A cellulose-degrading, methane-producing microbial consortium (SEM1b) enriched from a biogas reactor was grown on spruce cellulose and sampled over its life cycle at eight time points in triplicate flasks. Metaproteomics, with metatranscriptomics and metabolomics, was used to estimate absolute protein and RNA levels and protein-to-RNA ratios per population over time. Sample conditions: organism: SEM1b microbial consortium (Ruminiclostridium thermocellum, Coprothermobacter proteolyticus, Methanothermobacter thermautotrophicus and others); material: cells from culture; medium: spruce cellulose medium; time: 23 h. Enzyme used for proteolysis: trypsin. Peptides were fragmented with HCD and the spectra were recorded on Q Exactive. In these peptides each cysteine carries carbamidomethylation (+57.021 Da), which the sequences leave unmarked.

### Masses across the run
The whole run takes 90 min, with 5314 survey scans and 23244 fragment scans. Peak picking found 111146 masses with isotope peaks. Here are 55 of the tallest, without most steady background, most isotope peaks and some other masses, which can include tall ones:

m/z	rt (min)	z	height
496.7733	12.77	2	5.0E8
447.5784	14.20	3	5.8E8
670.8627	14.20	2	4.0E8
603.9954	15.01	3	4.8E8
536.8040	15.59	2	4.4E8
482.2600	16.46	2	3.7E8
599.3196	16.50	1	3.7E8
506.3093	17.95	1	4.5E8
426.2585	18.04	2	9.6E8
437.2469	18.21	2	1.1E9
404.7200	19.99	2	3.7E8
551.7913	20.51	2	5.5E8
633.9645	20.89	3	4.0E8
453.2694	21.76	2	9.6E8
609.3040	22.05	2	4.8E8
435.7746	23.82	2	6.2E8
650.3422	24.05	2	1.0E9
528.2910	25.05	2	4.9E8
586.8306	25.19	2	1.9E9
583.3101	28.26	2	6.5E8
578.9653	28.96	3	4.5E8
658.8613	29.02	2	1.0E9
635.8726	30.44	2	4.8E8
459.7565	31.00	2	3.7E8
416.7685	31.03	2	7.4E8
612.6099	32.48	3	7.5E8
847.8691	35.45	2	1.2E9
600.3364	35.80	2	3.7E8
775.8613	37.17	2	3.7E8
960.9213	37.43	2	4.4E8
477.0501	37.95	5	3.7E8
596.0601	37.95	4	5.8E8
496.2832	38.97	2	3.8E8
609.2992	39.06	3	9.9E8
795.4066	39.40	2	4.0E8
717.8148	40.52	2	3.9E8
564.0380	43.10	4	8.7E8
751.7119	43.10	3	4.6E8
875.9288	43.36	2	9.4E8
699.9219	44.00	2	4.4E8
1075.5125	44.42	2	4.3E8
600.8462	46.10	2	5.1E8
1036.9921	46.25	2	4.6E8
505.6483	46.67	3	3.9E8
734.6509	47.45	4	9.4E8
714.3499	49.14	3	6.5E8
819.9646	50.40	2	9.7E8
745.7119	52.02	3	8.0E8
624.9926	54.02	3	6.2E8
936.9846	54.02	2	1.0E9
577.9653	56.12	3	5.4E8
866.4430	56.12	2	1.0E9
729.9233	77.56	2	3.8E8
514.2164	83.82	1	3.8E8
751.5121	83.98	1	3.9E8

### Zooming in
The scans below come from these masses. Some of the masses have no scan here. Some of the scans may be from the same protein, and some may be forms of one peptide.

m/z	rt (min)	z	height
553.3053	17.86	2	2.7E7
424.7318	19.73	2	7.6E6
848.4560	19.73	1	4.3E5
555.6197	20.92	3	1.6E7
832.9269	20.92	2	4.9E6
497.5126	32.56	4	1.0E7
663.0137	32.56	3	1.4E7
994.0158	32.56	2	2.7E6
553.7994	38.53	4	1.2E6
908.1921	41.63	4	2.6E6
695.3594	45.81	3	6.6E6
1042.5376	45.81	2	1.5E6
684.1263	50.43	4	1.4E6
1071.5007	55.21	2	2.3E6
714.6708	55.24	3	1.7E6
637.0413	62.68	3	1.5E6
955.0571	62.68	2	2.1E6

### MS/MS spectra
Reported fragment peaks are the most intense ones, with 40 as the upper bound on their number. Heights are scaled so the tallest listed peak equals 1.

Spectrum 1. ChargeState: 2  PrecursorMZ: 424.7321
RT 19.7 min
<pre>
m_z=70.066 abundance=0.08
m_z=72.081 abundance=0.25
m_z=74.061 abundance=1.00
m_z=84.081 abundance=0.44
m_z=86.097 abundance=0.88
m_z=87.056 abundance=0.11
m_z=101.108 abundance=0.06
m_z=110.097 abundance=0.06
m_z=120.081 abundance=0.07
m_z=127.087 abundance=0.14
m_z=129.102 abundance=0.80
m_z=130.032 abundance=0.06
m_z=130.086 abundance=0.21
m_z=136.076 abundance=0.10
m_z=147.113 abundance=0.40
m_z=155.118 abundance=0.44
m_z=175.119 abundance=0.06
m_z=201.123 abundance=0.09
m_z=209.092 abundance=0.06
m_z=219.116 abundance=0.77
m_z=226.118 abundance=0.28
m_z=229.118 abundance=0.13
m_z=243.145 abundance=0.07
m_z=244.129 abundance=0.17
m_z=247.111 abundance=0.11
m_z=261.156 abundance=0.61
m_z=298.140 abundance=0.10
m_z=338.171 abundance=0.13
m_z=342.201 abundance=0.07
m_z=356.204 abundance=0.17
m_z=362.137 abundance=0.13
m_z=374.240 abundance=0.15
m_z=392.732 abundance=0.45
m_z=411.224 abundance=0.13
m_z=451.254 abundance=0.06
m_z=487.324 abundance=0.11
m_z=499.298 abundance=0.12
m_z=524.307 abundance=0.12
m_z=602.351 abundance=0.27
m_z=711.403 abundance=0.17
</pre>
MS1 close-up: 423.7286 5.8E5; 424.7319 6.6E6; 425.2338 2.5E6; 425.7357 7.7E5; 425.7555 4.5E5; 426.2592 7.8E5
Annotation: y(1) +K = 147.113; y(2) +N = 261.156; y(3) +I = 374.240; y(4) +L = 487.324; y(5) +D = 602.351; b(2) +M(+15.99)V = 247.111; b(3) +D = 362.137; y(1)-H2O = 129.102; y(1)-NH3 = 130.086; y(2)-H2O = 243.145; y(2)-NH3 = 244.129; b(3)-CH4SO = 298.140; b(4)-CH4SO = 411.224; b(5)-CH4SO = 524.307; a(2) = 219.116; prec-CH4SO++ = 392.732; int. DL-CO = 201.123; int. DL = 229.118; int. DLI = 342.201; immonium V = 72.081; immonium K-NH3 = 84.081; immonium L/I = 86.097; immonium N = 87.056; immonium K = 101.108
Peptide matches:
- M(+15.99)VDLINK (firm)
From: Pyrimidine-nucleoside phosphorylase (Cthe_0678, A3DD84, Acetivibrio thermocellus)

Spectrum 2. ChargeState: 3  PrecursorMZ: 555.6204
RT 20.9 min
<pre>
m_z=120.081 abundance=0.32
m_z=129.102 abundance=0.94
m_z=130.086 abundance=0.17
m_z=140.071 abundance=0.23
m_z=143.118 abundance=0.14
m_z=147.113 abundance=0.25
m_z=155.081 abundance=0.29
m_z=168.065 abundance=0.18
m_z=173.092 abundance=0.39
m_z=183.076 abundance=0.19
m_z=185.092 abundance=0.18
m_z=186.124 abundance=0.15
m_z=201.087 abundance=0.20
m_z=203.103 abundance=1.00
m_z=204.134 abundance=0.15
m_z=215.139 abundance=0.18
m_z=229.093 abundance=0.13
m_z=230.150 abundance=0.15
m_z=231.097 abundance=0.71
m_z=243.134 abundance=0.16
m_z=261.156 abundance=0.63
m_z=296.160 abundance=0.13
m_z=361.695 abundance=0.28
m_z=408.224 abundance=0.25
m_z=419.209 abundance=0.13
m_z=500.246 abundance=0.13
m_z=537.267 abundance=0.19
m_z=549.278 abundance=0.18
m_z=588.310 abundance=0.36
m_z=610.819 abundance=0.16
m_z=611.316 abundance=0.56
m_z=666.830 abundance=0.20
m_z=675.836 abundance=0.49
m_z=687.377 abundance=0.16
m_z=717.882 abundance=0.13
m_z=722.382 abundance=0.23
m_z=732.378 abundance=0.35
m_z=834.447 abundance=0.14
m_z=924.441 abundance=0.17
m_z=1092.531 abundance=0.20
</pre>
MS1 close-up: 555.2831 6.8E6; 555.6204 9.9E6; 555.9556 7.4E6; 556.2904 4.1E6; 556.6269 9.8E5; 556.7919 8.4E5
Annotation: y(1) +K = 147.113; y(2) +N = 261.156; y(5) +NNV = 588.310; y(6) +V = 687.377; y(7) +F = 834.447; y(9) +EE = 1092.531; y(10)++ +K = 610.819; y(12)++ +LT = 717.882; b(2) +TE = 231.097; y(1)-H2O = 129.102; y(1)-NH3 = 130.086; a(2) = 203.103; immonium F = 120.081
Peptide matches:
- TELTKEEFVNNVNK (firm)
From: Pyrimidine-nucleoside phosphorylase (Cthe_0678, A3DD84, Acetivibrio thermocellus)

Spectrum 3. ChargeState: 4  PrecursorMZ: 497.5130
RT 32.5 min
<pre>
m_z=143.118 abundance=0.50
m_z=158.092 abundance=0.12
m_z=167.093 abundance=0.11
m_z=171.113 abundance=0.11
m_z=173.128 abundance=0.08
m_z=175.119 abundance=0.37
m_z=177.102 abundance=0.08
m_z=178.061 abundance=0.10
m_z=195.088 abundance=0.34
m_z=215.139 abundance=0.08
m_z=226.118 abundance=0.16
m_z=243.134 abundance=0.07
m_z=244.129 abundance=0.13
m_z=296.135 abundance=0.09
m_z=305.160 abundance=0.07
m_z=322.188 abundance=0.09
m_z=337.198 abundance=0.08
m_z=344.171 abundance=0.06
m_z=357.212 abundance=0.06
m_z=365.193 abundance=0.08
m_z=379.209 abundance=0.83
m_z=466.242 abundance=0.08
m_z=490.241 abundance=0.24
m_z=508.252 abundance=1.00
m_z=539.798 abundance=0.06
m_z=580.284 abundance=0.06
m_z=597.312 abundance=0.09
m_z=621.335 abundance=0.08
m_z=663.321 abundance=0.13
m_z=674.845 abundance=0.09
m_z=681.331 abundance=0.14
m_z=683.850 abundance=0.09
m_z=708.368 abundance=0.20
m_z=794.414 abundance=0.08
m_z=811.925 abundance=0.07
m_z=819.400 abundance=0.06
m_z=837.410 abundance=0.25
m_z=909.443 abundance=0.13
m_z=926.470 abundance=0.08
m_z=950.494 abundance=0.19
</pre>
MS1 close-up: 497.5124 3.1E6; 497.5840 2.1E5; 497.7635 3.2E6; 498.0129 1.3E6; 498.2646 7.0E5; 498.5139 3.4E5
Annotation: y(1) +R = 175.119; y(2) +F = 322.188; y(3) +G = 379.209; y(4) +E = 508.252; y(5) +I = 621.335; y(6) +S = 708.368; y(7) +E = 837.410; y(8) +L = 950.494; y(9)++ +K = 539.798; y(10)++ +D = 597.312; y(15)++ = 811.925; b(2) +GL = 171.113; b(4) +GH = 365.193; b(5) +T = 466.242; b(7) +GG = 580.284; b(8) +T = 681.331; b(9) +I = 794.414; b(10) +D = 909.443; b(14)++ = 683.850; y(1)-NH3 = 158.092; y(2)-NH3 = 305.160; y(4)-H2O = 490.241; y(7)-H2O = 819.400; b(8)-H2O = 663.321; b(14)-H2O++ = 674.845; a(2) = 143.118; a(4) = 337.198; int. GH-CO = 167.093; int. GH = 195.088; int. TI = 215.139; int. LE = 243.134; int. DK = 244.129; int. GHT = 296.135; int. IDK = 357.212
Peptide matches:
- GLGHTGGTIDKLESIEGFR (firm)
From: Pyrimidine-nucleoside phosphorylase (Cthe_0678, A3DD84, Acetivibrio thermocellus)

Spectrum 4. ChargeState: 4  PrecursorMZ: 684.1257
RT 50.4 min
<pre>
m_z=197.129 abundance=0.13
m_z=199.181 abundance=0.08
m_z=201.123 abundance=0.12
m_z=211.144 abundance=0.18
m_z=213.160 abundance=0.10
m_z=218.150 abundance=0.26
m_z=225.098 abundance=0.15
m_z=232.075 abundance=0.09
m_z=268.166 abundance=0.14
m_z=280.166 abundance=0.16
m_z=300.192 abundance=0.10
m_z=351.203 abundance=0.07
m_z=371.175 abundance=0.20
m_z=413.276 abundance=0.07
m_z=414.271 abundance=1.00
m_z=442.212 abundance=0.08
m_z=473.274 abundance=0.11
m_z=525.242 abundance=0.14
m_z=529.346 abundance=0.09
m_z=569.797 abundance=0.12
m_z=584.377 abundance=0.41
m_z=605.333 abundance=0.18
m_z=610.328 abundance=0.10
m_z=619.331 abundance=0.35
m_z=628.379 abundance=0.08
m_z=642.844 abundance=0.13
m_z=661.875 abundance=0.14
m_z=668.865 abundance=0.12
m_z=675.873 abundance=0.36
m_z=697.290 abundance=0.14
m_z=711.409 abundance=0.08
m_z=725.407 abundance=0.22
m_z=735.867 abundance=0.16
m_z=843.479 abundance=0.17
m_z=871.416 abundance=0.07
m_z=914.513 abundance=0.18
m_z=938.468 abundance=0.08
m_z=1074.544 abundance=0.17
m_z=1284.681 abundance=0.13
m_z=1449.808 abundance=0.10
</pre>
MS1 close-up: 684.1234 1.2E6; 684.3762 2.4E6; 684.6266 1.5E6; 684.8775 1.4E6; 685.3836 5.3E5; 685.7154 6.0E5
Annotation: y(2) +AK = 218.150; y(4) +PV = 414.271; y(6) +GI = 584.377; y(8) +CV = 843.479; y(9) +A = 914.513; y(10) +C = 1074.544; y(12) +PL = 1284.681; y(12)++ = 642.844; b(2) +HS = 225.098; b(6) = 525.242; b(8) +GD = 697.290; b(10) +KI = 938.468; b(12)++ +SL = 569.797; b(13)++ +V = 619.331; b(14)++ +I = 675.873; b(15) +V = 1449.808; b(15)++ = 725.407; y(2)-NH3 = 201.123; y(3)-NH3 = 300.192; b(13)-H2O++ = 610.328; int. VP = 197.129; int. PL = 211.144; int. LV = 213.160; int. CA = 232.075; int. GIP = 268.166; int. PLC = 371.175; int. ISLV = 413.276; int. PLCA = 442.212
Peptide matches:
- HSSGGVGDKISLVIVPLCACVGIPVAK (firm)
From: Pyrimidine-nucleoside phosphorylase (Cthe_0678, A3DD84, Acetivibrio thermocellus)

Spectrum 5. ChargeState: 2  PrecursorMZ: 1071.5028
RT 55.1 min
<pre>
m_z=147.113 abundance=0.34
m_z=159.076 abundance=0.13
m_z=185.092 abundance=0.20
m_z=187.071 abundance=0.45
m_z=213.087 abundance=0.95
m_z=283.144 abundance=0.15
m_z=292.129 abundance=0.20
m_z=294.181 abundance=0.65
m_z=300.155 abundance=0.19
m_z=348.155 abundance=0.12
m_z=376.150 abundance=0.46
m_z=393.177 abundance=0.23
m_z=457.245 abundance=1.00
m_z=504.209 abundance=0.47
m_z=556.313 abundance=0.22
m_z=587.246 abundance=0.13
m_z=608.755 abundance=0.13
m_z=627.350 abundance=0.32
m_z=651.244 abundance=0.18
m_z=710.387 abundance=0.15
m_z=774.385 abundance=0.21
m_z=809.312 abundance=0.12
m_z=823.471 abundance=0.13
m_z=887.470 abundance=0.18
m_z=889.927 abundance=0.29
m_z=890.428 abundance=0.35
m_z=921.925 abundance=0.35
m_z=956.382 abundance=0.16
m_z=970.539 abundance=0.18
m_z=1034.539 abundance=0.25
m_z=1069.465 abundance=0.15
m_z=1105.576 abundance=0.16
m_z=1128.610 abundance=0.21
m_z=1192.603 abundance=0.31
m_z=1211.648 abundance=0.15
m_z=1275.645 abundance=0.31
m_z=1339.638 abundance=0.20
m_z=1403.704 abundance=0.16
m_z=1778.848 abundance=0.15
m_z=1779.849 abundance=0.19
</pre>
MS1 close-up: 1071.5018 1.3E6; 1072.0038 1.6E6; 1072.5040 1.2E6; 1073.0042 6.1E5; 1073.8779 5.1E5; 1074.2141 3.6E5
Annotation: y(1) +K = 147.113; y(2) +F = 294.181; y(3) +Y = 457.245; y(4) +V = 556.313; y(5) +A = 627.350; y(6) +M(+15.99) = 774.385; y(7) +L = 887.470; y(8) +F = 1034.539; y(9) +A = 1105.576; y(10) +S = 1192.603; y(11) +M(+15.99) = 1339.638; y(15)++ = 921.925; b(2) +GE = 187.071; b(3) +I = 300.155; y(6)-CH4SO = 710.387; y(7)-CH4SO = 823.471; y(8)-CH4SO = 970.539; y(10)-CH4SO = 1128.610; y(11)-CH4SO = 1275.645; y(12)-CH4SO = 1403.704; y(15)-CH4SO = 1778.848; y(15)-CH4SO++ = 889.927; a(2) = 159.076; int. PD-CO = 185.092; int. PD = 213.087; int. YQ = 292.129; int. PDY = 376.150; int. PDYQ = 504.209; int. PDYQM(+15.99) = 651.244; y(15)-CH4SO++ 13C = 890.428; y(15)-CH4SO 13C = 1779.849
Peptide matches:
- GEIPDYQM(+15.99)SAFLM(+15.99)AVYFK (firm)
From: Pyrimidine-nucleoside phosphorylase (Cthe_0678, A3DD84, Acetivibrio thermocellus)

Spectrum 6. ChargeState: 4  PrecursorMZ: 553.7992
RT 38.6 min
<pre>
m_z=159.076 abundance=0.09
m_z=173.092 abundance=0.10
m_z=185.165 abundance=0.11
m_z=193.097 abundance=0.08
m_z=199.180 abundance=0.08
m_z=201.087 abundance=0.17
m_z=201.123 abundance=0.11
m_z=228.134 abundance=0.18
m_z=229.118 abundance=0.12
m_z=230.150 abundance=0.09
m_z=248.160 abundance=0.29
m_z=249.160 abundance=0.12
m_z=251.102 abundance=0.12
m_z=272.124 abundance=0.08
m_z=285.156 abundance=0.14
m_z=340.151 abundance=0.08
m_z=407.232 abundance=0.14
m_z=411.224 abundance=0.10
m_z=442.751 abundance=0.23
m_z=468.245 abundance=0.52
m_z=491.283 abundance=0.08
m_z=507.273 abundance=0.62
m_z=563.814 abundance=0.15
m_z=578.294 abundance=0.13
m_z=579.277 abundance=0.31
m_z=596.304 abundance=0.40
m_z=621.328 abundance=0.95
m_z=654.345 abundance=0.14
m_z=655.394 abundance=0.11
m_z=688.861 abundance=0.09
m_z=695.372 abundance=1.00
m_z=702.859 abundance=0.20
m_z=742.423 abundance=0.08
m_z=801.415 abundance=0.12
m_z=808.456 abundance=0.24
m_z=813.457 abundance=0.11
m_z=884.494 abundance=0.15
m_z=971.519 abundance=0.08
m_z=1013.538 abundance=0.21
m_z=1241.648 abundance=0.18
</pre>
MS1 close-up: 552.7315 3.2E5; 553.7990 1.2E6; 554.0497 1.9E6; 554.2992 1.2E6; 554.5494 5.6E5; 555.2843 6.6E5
Annotation: y(2) +TK = 248.160; y(3) +Y = 411.224; y(4) +G = 468.245; y(5) +Q = 596.304; y(6) +V = 695.372; y(7) +I = 808.456; y(8) +Y = 971.519; b(6) = 655.394; b(7) +S = 742.423; b(8) +A = 813.457; b(8)++ = 407.232; b(9) +A = 884.494; b(9)++ = 442.751; b(10) +E = 1013.538; b(10)++ = 507.273; b(11)++ +I = 563.814; b(12) +D = 1241.648; b(12)++ = 621.328; b(13)++ +Y = 702.859; y(2)-H2O = 230.150; y(5)-H2O = 578.294; y(5)-NH3 = 579.277; int. SA = 159.076; int. EA-CO = 173.092; int. EA = 201.087; int. LS = 201.123; int. VQ = 228.134; int. ID = 229.118; int. AAE = 272.124; int. VQG = 285.156
Peptide matches:
- KRGEALSAAEIDYIVQGYTK (firm)
From: Pyrimidine-nucleoside phosphorylase (Cthe_0678, A3DD84, Acetivibrio thermocellus)

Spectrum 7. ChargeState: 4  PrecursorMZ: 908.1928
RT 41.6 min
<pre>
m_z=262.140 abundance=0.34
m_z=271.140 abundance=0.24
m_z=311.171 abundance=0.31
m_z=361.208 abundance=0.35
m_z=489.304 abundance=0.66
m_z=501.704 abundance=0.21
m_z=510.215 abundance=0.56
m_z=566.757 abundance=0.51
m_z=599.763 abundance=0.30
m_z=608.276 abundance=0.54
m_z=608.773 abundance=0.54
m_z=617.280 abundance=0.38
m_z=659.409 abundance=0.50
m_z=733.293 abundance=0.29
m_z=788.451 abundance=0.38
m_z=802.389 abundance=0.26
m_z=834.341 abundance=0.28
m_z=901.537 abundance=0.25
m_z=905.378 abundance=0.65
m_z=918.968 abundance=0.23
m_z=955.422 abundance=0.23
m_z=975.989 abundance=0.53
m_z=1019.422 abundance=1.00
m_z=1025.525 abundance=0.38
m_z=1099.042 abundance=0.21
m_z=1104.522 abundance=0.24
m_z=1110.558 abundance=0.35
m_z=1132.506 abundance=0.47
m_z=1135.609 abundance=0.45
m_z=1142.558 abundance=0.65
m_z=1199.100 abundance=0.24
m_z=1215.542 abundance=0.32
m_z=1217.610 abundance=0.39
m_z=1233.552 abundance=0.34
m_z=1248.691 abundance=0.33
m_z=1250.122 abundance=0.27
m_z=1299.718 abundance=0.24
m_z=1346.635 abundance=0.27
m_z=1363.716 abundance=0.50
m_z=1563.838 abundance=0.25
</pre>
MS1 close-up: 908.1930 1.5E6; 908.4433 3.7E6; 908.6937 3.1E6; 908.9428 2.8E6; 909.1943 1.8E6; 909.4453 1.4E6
Annotation: y(2) +DK = 262.140; y(3) +V = 361.208; y(4) +K = 489.304; y(6) +GI = 659.409; y(7) +E = 788.451; y(8) +I = 901.537; y(20)++ = 1099.042; y(21)++ +S = 1142.558; y(22)++ +L = 1199.100; b(6) = 733.293; b(7) +T = 834.341; b(8) +A = 905.378; b(9) +N = 1019.422; b(9)++ = 510.215; b(10) +L = 1132.506; b(10)++ = 566.757; b(11) +T = 1233.552; b(11)++ = 617.280; b(12) +L = 1346.635; b(9)-CH4SO = 955.422; b(9)-NH3++ = 501.704; b(11)-H2O = 1215.542; b(11)-H2O++ = 608.276; b(11)-NH3++ = 608.773
Peptide matches:
- GM(+15.99)NREETANLTLSMVNSGETVDLSM(+31.99)IEGIKVDK (speculative)
- GM(+15.99)NREETANLTLSM(+31.99)VNSGETVDLSMIEGIKVDK (speculative)
The site of the modification is ambiguous.
From: Pyrimidine-nucleoside phosphorylase (Cthe_0678, A3DD84, Acetivibrio thermocellus), if the peptide is right

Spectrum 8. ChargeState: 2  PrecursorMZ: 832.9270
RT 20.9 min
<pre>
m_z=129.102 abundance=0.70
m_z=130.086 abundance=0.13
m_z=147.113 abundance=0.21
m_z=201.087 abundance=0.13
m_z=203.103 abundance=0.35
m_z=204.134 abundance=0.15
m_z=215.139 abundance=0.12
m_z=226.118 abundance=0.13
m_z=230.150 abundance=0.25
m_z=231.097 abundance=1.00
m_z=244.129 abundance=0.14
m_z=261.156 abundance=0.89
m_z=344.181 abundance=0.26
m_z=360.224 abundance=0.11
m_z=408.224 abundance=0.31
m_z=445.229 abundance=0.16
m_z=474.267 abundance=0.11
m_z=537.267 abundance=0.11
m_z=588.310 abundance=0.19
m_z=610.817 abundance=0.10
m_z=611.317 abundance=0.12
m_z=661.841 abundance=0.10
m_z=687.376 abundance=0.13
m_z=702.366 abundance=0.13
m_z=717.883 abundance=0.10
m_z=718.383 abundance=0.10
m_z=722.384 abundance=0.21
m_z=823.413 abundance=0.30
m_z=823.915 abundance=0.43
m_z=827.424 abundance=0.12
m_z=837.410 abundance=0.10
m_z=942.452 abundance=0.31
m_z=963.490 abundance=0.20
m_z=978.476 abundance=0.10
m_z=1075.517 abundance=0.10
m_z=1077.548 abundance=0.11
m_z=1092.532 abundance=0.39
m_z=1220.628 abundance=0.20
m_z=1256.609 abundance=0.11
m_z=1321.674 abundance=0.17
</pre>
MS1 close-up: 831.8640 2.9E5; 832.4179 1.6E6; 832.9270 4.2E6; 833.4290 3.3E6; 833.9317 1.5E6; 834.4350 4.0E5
Same neutral mass as scan 2, in a different charge state and at about the same time. The peaks in common include that scan's b(2), y(1), y(2), y(5), y(6), y(9), y(10)++ and y(12)++.
Annotation: y(1) +K = 147.113; y(2) +N = 261.156; y(3) +V = 360.224; y(4) +N = 474.267; y(5) +N = 588.310; y(6) +V = 687.376; y(8) +EF = 963.490; y(9) +E = 1092.532; y(10) +K = 1220.628; y(10)++ = 610.817; y(11) +T = 1321.674; y(12)++ +L = 717.883; b(2) +TE = 231.097; b(3) +L = 344.181; b(4) +T = 445.229; b(6) +KE = 702.366; b(8) +EF = 978.476; b(9) +V = 1077.548; y(1)-H2O = 129.102; y(1)-NH3 = 130.086; y(2)-NH3 = 244.129; a(2) = 203.103; prec-H2O++ = 823.915; int. LT = 215.139; int. TK = 230.150; y(10)++ 13C = 611.317; y(12)++ 13C = 718.383
Peptide matches:
- TELTKEEFVNNVNK (firm)
From: Pyrimidine-nucleoside phosphorylase (Cthe_0678, A3DD84, Acetivibrio thermocellus)

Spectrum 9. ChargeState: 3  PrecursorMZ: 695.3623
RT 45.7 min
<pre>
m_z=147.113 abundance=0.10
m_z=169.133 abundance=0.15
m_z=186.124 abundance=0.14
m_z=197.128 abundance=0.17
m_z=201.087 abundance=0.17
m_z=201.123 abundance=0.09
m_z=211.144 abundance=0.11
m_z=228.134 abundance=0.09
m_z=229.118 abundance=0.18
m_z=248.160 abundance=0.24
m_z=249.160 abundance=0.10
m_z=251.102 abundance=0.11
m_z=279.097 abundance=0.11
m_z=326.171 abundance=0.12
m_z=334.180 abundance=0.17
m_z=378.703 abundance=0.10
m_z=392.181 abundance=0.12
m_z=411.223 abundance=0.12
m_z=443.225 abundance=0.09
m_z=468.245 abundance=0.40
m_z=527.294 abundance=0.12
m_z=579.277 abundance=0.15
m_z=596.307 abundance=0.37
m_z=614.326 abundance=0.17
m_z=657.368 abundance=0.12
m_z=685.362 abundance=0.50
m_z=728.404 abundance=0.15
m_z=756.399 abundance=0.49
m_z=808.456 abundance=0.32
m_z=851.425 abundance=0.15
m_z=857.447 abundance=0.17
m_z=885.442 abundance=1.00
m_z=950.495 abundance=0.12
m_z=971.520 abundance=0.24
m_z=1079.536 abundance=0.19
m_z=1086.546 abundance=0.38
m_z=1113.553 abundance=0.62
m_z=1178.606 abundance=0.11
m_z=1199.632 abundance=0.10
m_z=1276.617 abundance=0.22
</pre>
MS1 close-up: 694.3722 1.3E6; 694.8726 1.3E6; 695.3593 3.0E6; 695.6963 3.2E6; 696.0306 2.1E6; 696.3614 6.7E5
Compared with scan 6, the neutral mass is about 128.10 Da lighter. Shared peaks include that scan's y(2), y(3), y(4), y(5), y(7) and y(8). Shifted by that mass, divided by the ion's charge: that scan's b(6) to 527.294 (b(5) here), b(7) to 614.326 (b(6) here), b(8) to 685.362 (b(7) here), b(9) to 756.399 (b(8) here), b(9)++ to 378.703 (b(8)++ here).
Annotation: y(1) +K = 147.113; y(2) +T = 248.160; y(3) +Y = 411.223; y(4) +G = 468.245; y(5) +Q = 596.307; y(7) +IV = 808.456; y(8) +Y = 971.520; y(9) +D = 1086.546; y(10) +I = 1199.632; b(5) = 527.294; b(6) +S = 614.326; b(7) +A = 685.362; b(8) +A = 756.399; b(8)++ = 378.703; b(9) +E = 885.442; b(9)++ = 443.225; b(11) +ID = 1113.553; b(12) +Y = 1276.617; y(5)-NH3 = 579.277; b(7)-H2O++ = 334.180; a(7) = 657.368; a(8) = 728.404; a(9) = 857.447; int. EA = 201.087; int. LS = 201.123; int. VQ = 228.134; int. ID = 229.118; int. DY-CO = 251.102; int. DY = 279.097; int. IDY = 392.181
Peptide matches:
- RGEALSAAEIDYIVQGYTK (firm)
From: Pyrimidine-nucleoside phosphorylase (Cthe_0678, A3DD84, Acetivibrio thermocellus)

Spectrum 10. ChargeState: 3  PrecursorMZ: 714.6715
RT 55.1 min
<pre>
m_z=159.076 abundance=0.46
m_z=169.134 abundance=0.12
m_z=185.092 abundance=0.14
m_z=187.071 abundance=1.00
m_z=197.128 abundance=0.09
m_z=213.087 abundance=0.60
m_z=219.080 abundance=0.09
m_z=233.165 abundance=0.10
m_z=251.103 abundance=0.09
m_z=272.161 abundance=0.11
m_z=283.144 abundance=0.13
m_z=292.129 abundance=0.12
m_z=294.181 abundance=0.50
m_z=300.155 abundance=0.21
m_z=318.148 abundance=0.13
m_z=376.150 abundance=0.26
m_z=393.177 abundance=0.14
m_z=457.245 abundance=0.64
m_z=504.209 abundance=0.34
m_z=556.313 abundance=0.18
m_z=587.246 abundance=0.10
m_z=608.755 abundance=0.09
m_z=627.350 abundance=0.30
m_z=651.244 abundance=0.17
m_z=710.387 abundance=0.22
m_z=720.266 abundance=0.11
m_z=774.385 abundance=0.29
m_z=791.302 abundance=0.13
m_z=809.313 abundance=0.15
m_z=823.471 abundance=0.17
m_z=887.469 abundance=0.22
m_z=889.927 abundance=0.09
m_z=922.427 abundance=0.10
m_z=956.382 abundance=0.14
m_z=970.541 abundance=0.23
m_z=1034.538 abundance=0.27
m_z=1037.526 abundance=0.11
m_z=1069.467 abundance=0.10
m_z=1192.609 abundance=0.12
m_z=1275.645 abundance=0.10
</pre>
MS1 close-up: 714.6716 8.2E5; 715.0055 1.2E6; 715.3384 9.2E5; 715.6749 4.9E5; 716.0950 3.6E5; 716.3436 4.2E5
Same neutral mass as scan 5, at another charge and at about the same time. Recurring here: scan 5's y(2), y(3), y(4), y(5), y(6), y(7), y(8) and y(10).
Annotation: y(2) +FK = 294.181; y(3) +Y = 457.245; y(4) +V = 556.313; y(5) +A = 627.350; y(6) +M(+15.99) = 774.385; y(7) +L = 887.469; y(8) +F = 1034.538; y(10) +SA = 1192.609; b(2) +GE = 187.071; b(3) +I = 300.155; y(6)-CH4SO = 710.387; y(7)-CH4SO = 823.471; y(8)-CH4SO = 970.541; y(11)-CH4SO = 1275.645; a(2) = 159.076; a(3) = 272.161; int. PD-CO = 185.092; int. PD = 213.087; int. M(+15.99)A = 219.080; int. YQ = 292.129; int. M(+15.99)AV = 318.148; int. PDY = 376.150; int. PDYQ = 504.209; int. PDYQM(+15.99) = 651.244
Peptide matches:
- GEIPDYQM(+15.99)SAFLM(+15.99)AVYFK (firm)
From: Pyrimidine-nucleoside phosphorylase (Cthe_0678, A3DD84, Acetivibrio thermocellus)

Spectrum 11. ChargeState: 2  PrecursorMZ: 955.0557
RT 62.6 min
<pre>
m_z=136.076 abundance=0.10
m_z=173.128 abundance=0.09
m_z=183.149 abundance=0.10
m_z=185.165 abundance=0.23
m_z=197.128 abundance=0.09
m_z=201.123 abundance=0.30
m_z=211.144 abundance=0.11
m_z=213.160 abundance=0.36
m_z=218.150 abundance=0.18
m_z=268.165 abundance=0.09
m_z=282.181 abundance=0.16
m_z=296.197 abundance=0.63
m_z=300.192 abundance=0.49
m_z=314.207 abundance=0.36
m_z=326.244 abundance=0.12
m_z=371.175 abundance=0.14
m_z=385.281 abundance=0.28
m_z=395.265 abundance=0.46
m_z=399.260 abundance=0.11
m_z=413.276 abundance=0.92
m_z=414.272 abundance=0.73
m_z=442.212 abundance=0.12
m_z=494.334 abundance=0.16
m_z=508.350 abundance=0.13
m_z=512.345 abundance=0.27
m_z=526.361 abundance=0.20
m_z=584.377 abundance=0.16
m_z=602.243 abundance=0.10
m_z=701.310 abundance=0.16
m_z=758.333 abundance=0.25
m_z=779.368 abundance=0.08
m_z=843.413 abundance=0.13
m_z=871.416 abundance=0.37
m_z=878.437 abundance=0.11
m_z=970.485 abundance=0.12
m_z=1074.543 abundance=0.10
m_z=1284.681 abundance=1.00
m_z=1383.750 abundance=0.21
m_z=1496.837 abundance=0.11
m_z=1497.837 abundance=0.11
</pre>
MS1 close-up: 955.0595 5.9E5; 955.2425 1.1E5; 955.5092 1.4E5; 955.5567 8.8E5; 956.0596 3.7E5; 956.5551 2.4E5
Against scan 4, the neutral mass is about 824.38 Da lighter. Recurring here: scan 4's y(2), y(4), y(6), y(10) and y(12).
Annotation: y(2) +AK = 218.150; y(4) +PV = 414.272; y(6) +GI = 584.377; y(10) = 1074.543; y(12) +PL = 1284.681; y(13) +V = 1383.750; y(14) +I = 1496.837; b(2) +IS = 201.123; b(3) +L = 314.207; b(4) +V = 413.276; b(5) +I = 526.361; y(3)-NH3 = 300.192; b(3)-H2O = 296.197; b(4)-H2O = 395.265; b(5)-H2O = 508.350; a(2) = 173.128; a(4) = 385.281; int. PL-CO = 183.149; int. LV-CO = 185.165; int. VP = 197.128; int. PL = 211.144; int. LV = 213.160; int. GIP = 268.165; int. LVI = 326.244; int. PLC = 371.175; int. PLCA = 442.212; int. PLCAC = 602.243; int. PLCACV = 701.310; y(14) 13C = 1497.837
Peptide matches:
- ISLVIVPLCACVGIPVAK (firm)
From: Pyrimidine-nucleoside phosphorylase (Cthe_0678, A3DD84, Acetivibrio thermocellus)

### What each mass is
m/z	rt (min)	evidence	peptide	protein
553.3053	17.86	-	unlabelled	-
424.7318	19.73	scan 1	M(+15.99)VDLINK	Pyrimidine-nucleoside phosphorylase (A3DD84)
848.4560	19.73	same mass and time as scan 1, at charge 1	M(+15.99)VDLINK	Pyrimidine-nucleoside phosphorylase (A3DD84)
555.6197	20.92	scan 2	TELTKEEFVNNVNK	Pyrimidine-nucleoside phosphorylase (A3DD84)
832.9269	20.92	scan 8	TELTKEEFVNNVNK	Pyrimidine-nucleoside phosphorylase (A3DD84)
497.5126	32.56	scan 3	GLGHTGGTIDKLESIEGFR	Pyrimidine-nucleoside phosphorylase (A3DD84)
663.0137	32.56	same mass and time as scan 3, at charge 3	GLGHTGGTIDKLESIEGFR	Pyrimidine-nucleoside phosphorylase (A3DD84)
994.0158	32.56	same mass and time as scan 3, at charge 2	GLGHTGGTIDKLESIEGFR	Pyrimidine-nucleoside phosphorylase (A3DD84)
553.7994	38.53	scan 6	KRGEALSAAEIDYIVQGYTK	Pyrimidine-nucleoside phosphorylase (A3DD84)
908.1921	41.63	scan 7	GM(+15.99)NREETANLTLSMVNSGETVDLSM(+31.99)IEGIKVDK (only a guess)	Pyrimidine-nucleoside phosphorylase (A3DD84), if the peptide is right
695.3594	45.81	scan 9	RGEALSAAEIDYIVQGYTK	Pyrimidine-nucleoside phosphorylase (A3DD84)
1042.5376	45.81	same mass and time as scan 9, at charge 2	RGEALSAAEIDYIVQGYTK	Pyrimidine-nucleoside phosphorylase (A3DD84)
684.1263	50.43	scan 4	HSSGGVGDKISLVIVPLCACVGIPVAK	Pyrimidine-nucleoside phosphorylase (A3DD84)
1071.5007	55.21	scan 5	GEIPDYQM(+15.99)SAFLM(+15.99)AVYFK	Pyrimidine-nucleoside phosphorylase (A3DD84)
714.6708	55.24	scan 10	GEIPDYQM(+15.99)SAFLM(+15.99)AVYFK	Pyrimidine-nucleoside phosphorylase (A3DD84)
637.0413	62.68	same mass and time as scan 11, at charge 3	ISLVIVPLCACVGIPVAK	Pyrimidine-nucleoside phosphorylase (A3DD84)
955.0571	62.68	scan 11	ISLVIVPLCACVGIPVAK	Pyrimidine-nucleoside phosphorylase (A3DD84)

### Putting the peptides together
- Scans 1, 2, 3, 4, 5, 6, 8, 9, 10 and 11: 8 peptides of Pyrimidine-nucleoside phosphorylase (Cthe_0678, A3DD84, Acetivibrio thermocellus). These scans cover residues 3-9, 11-48, 82-108 and 113-145 of its 433 residues. Scan 7 may belong here too.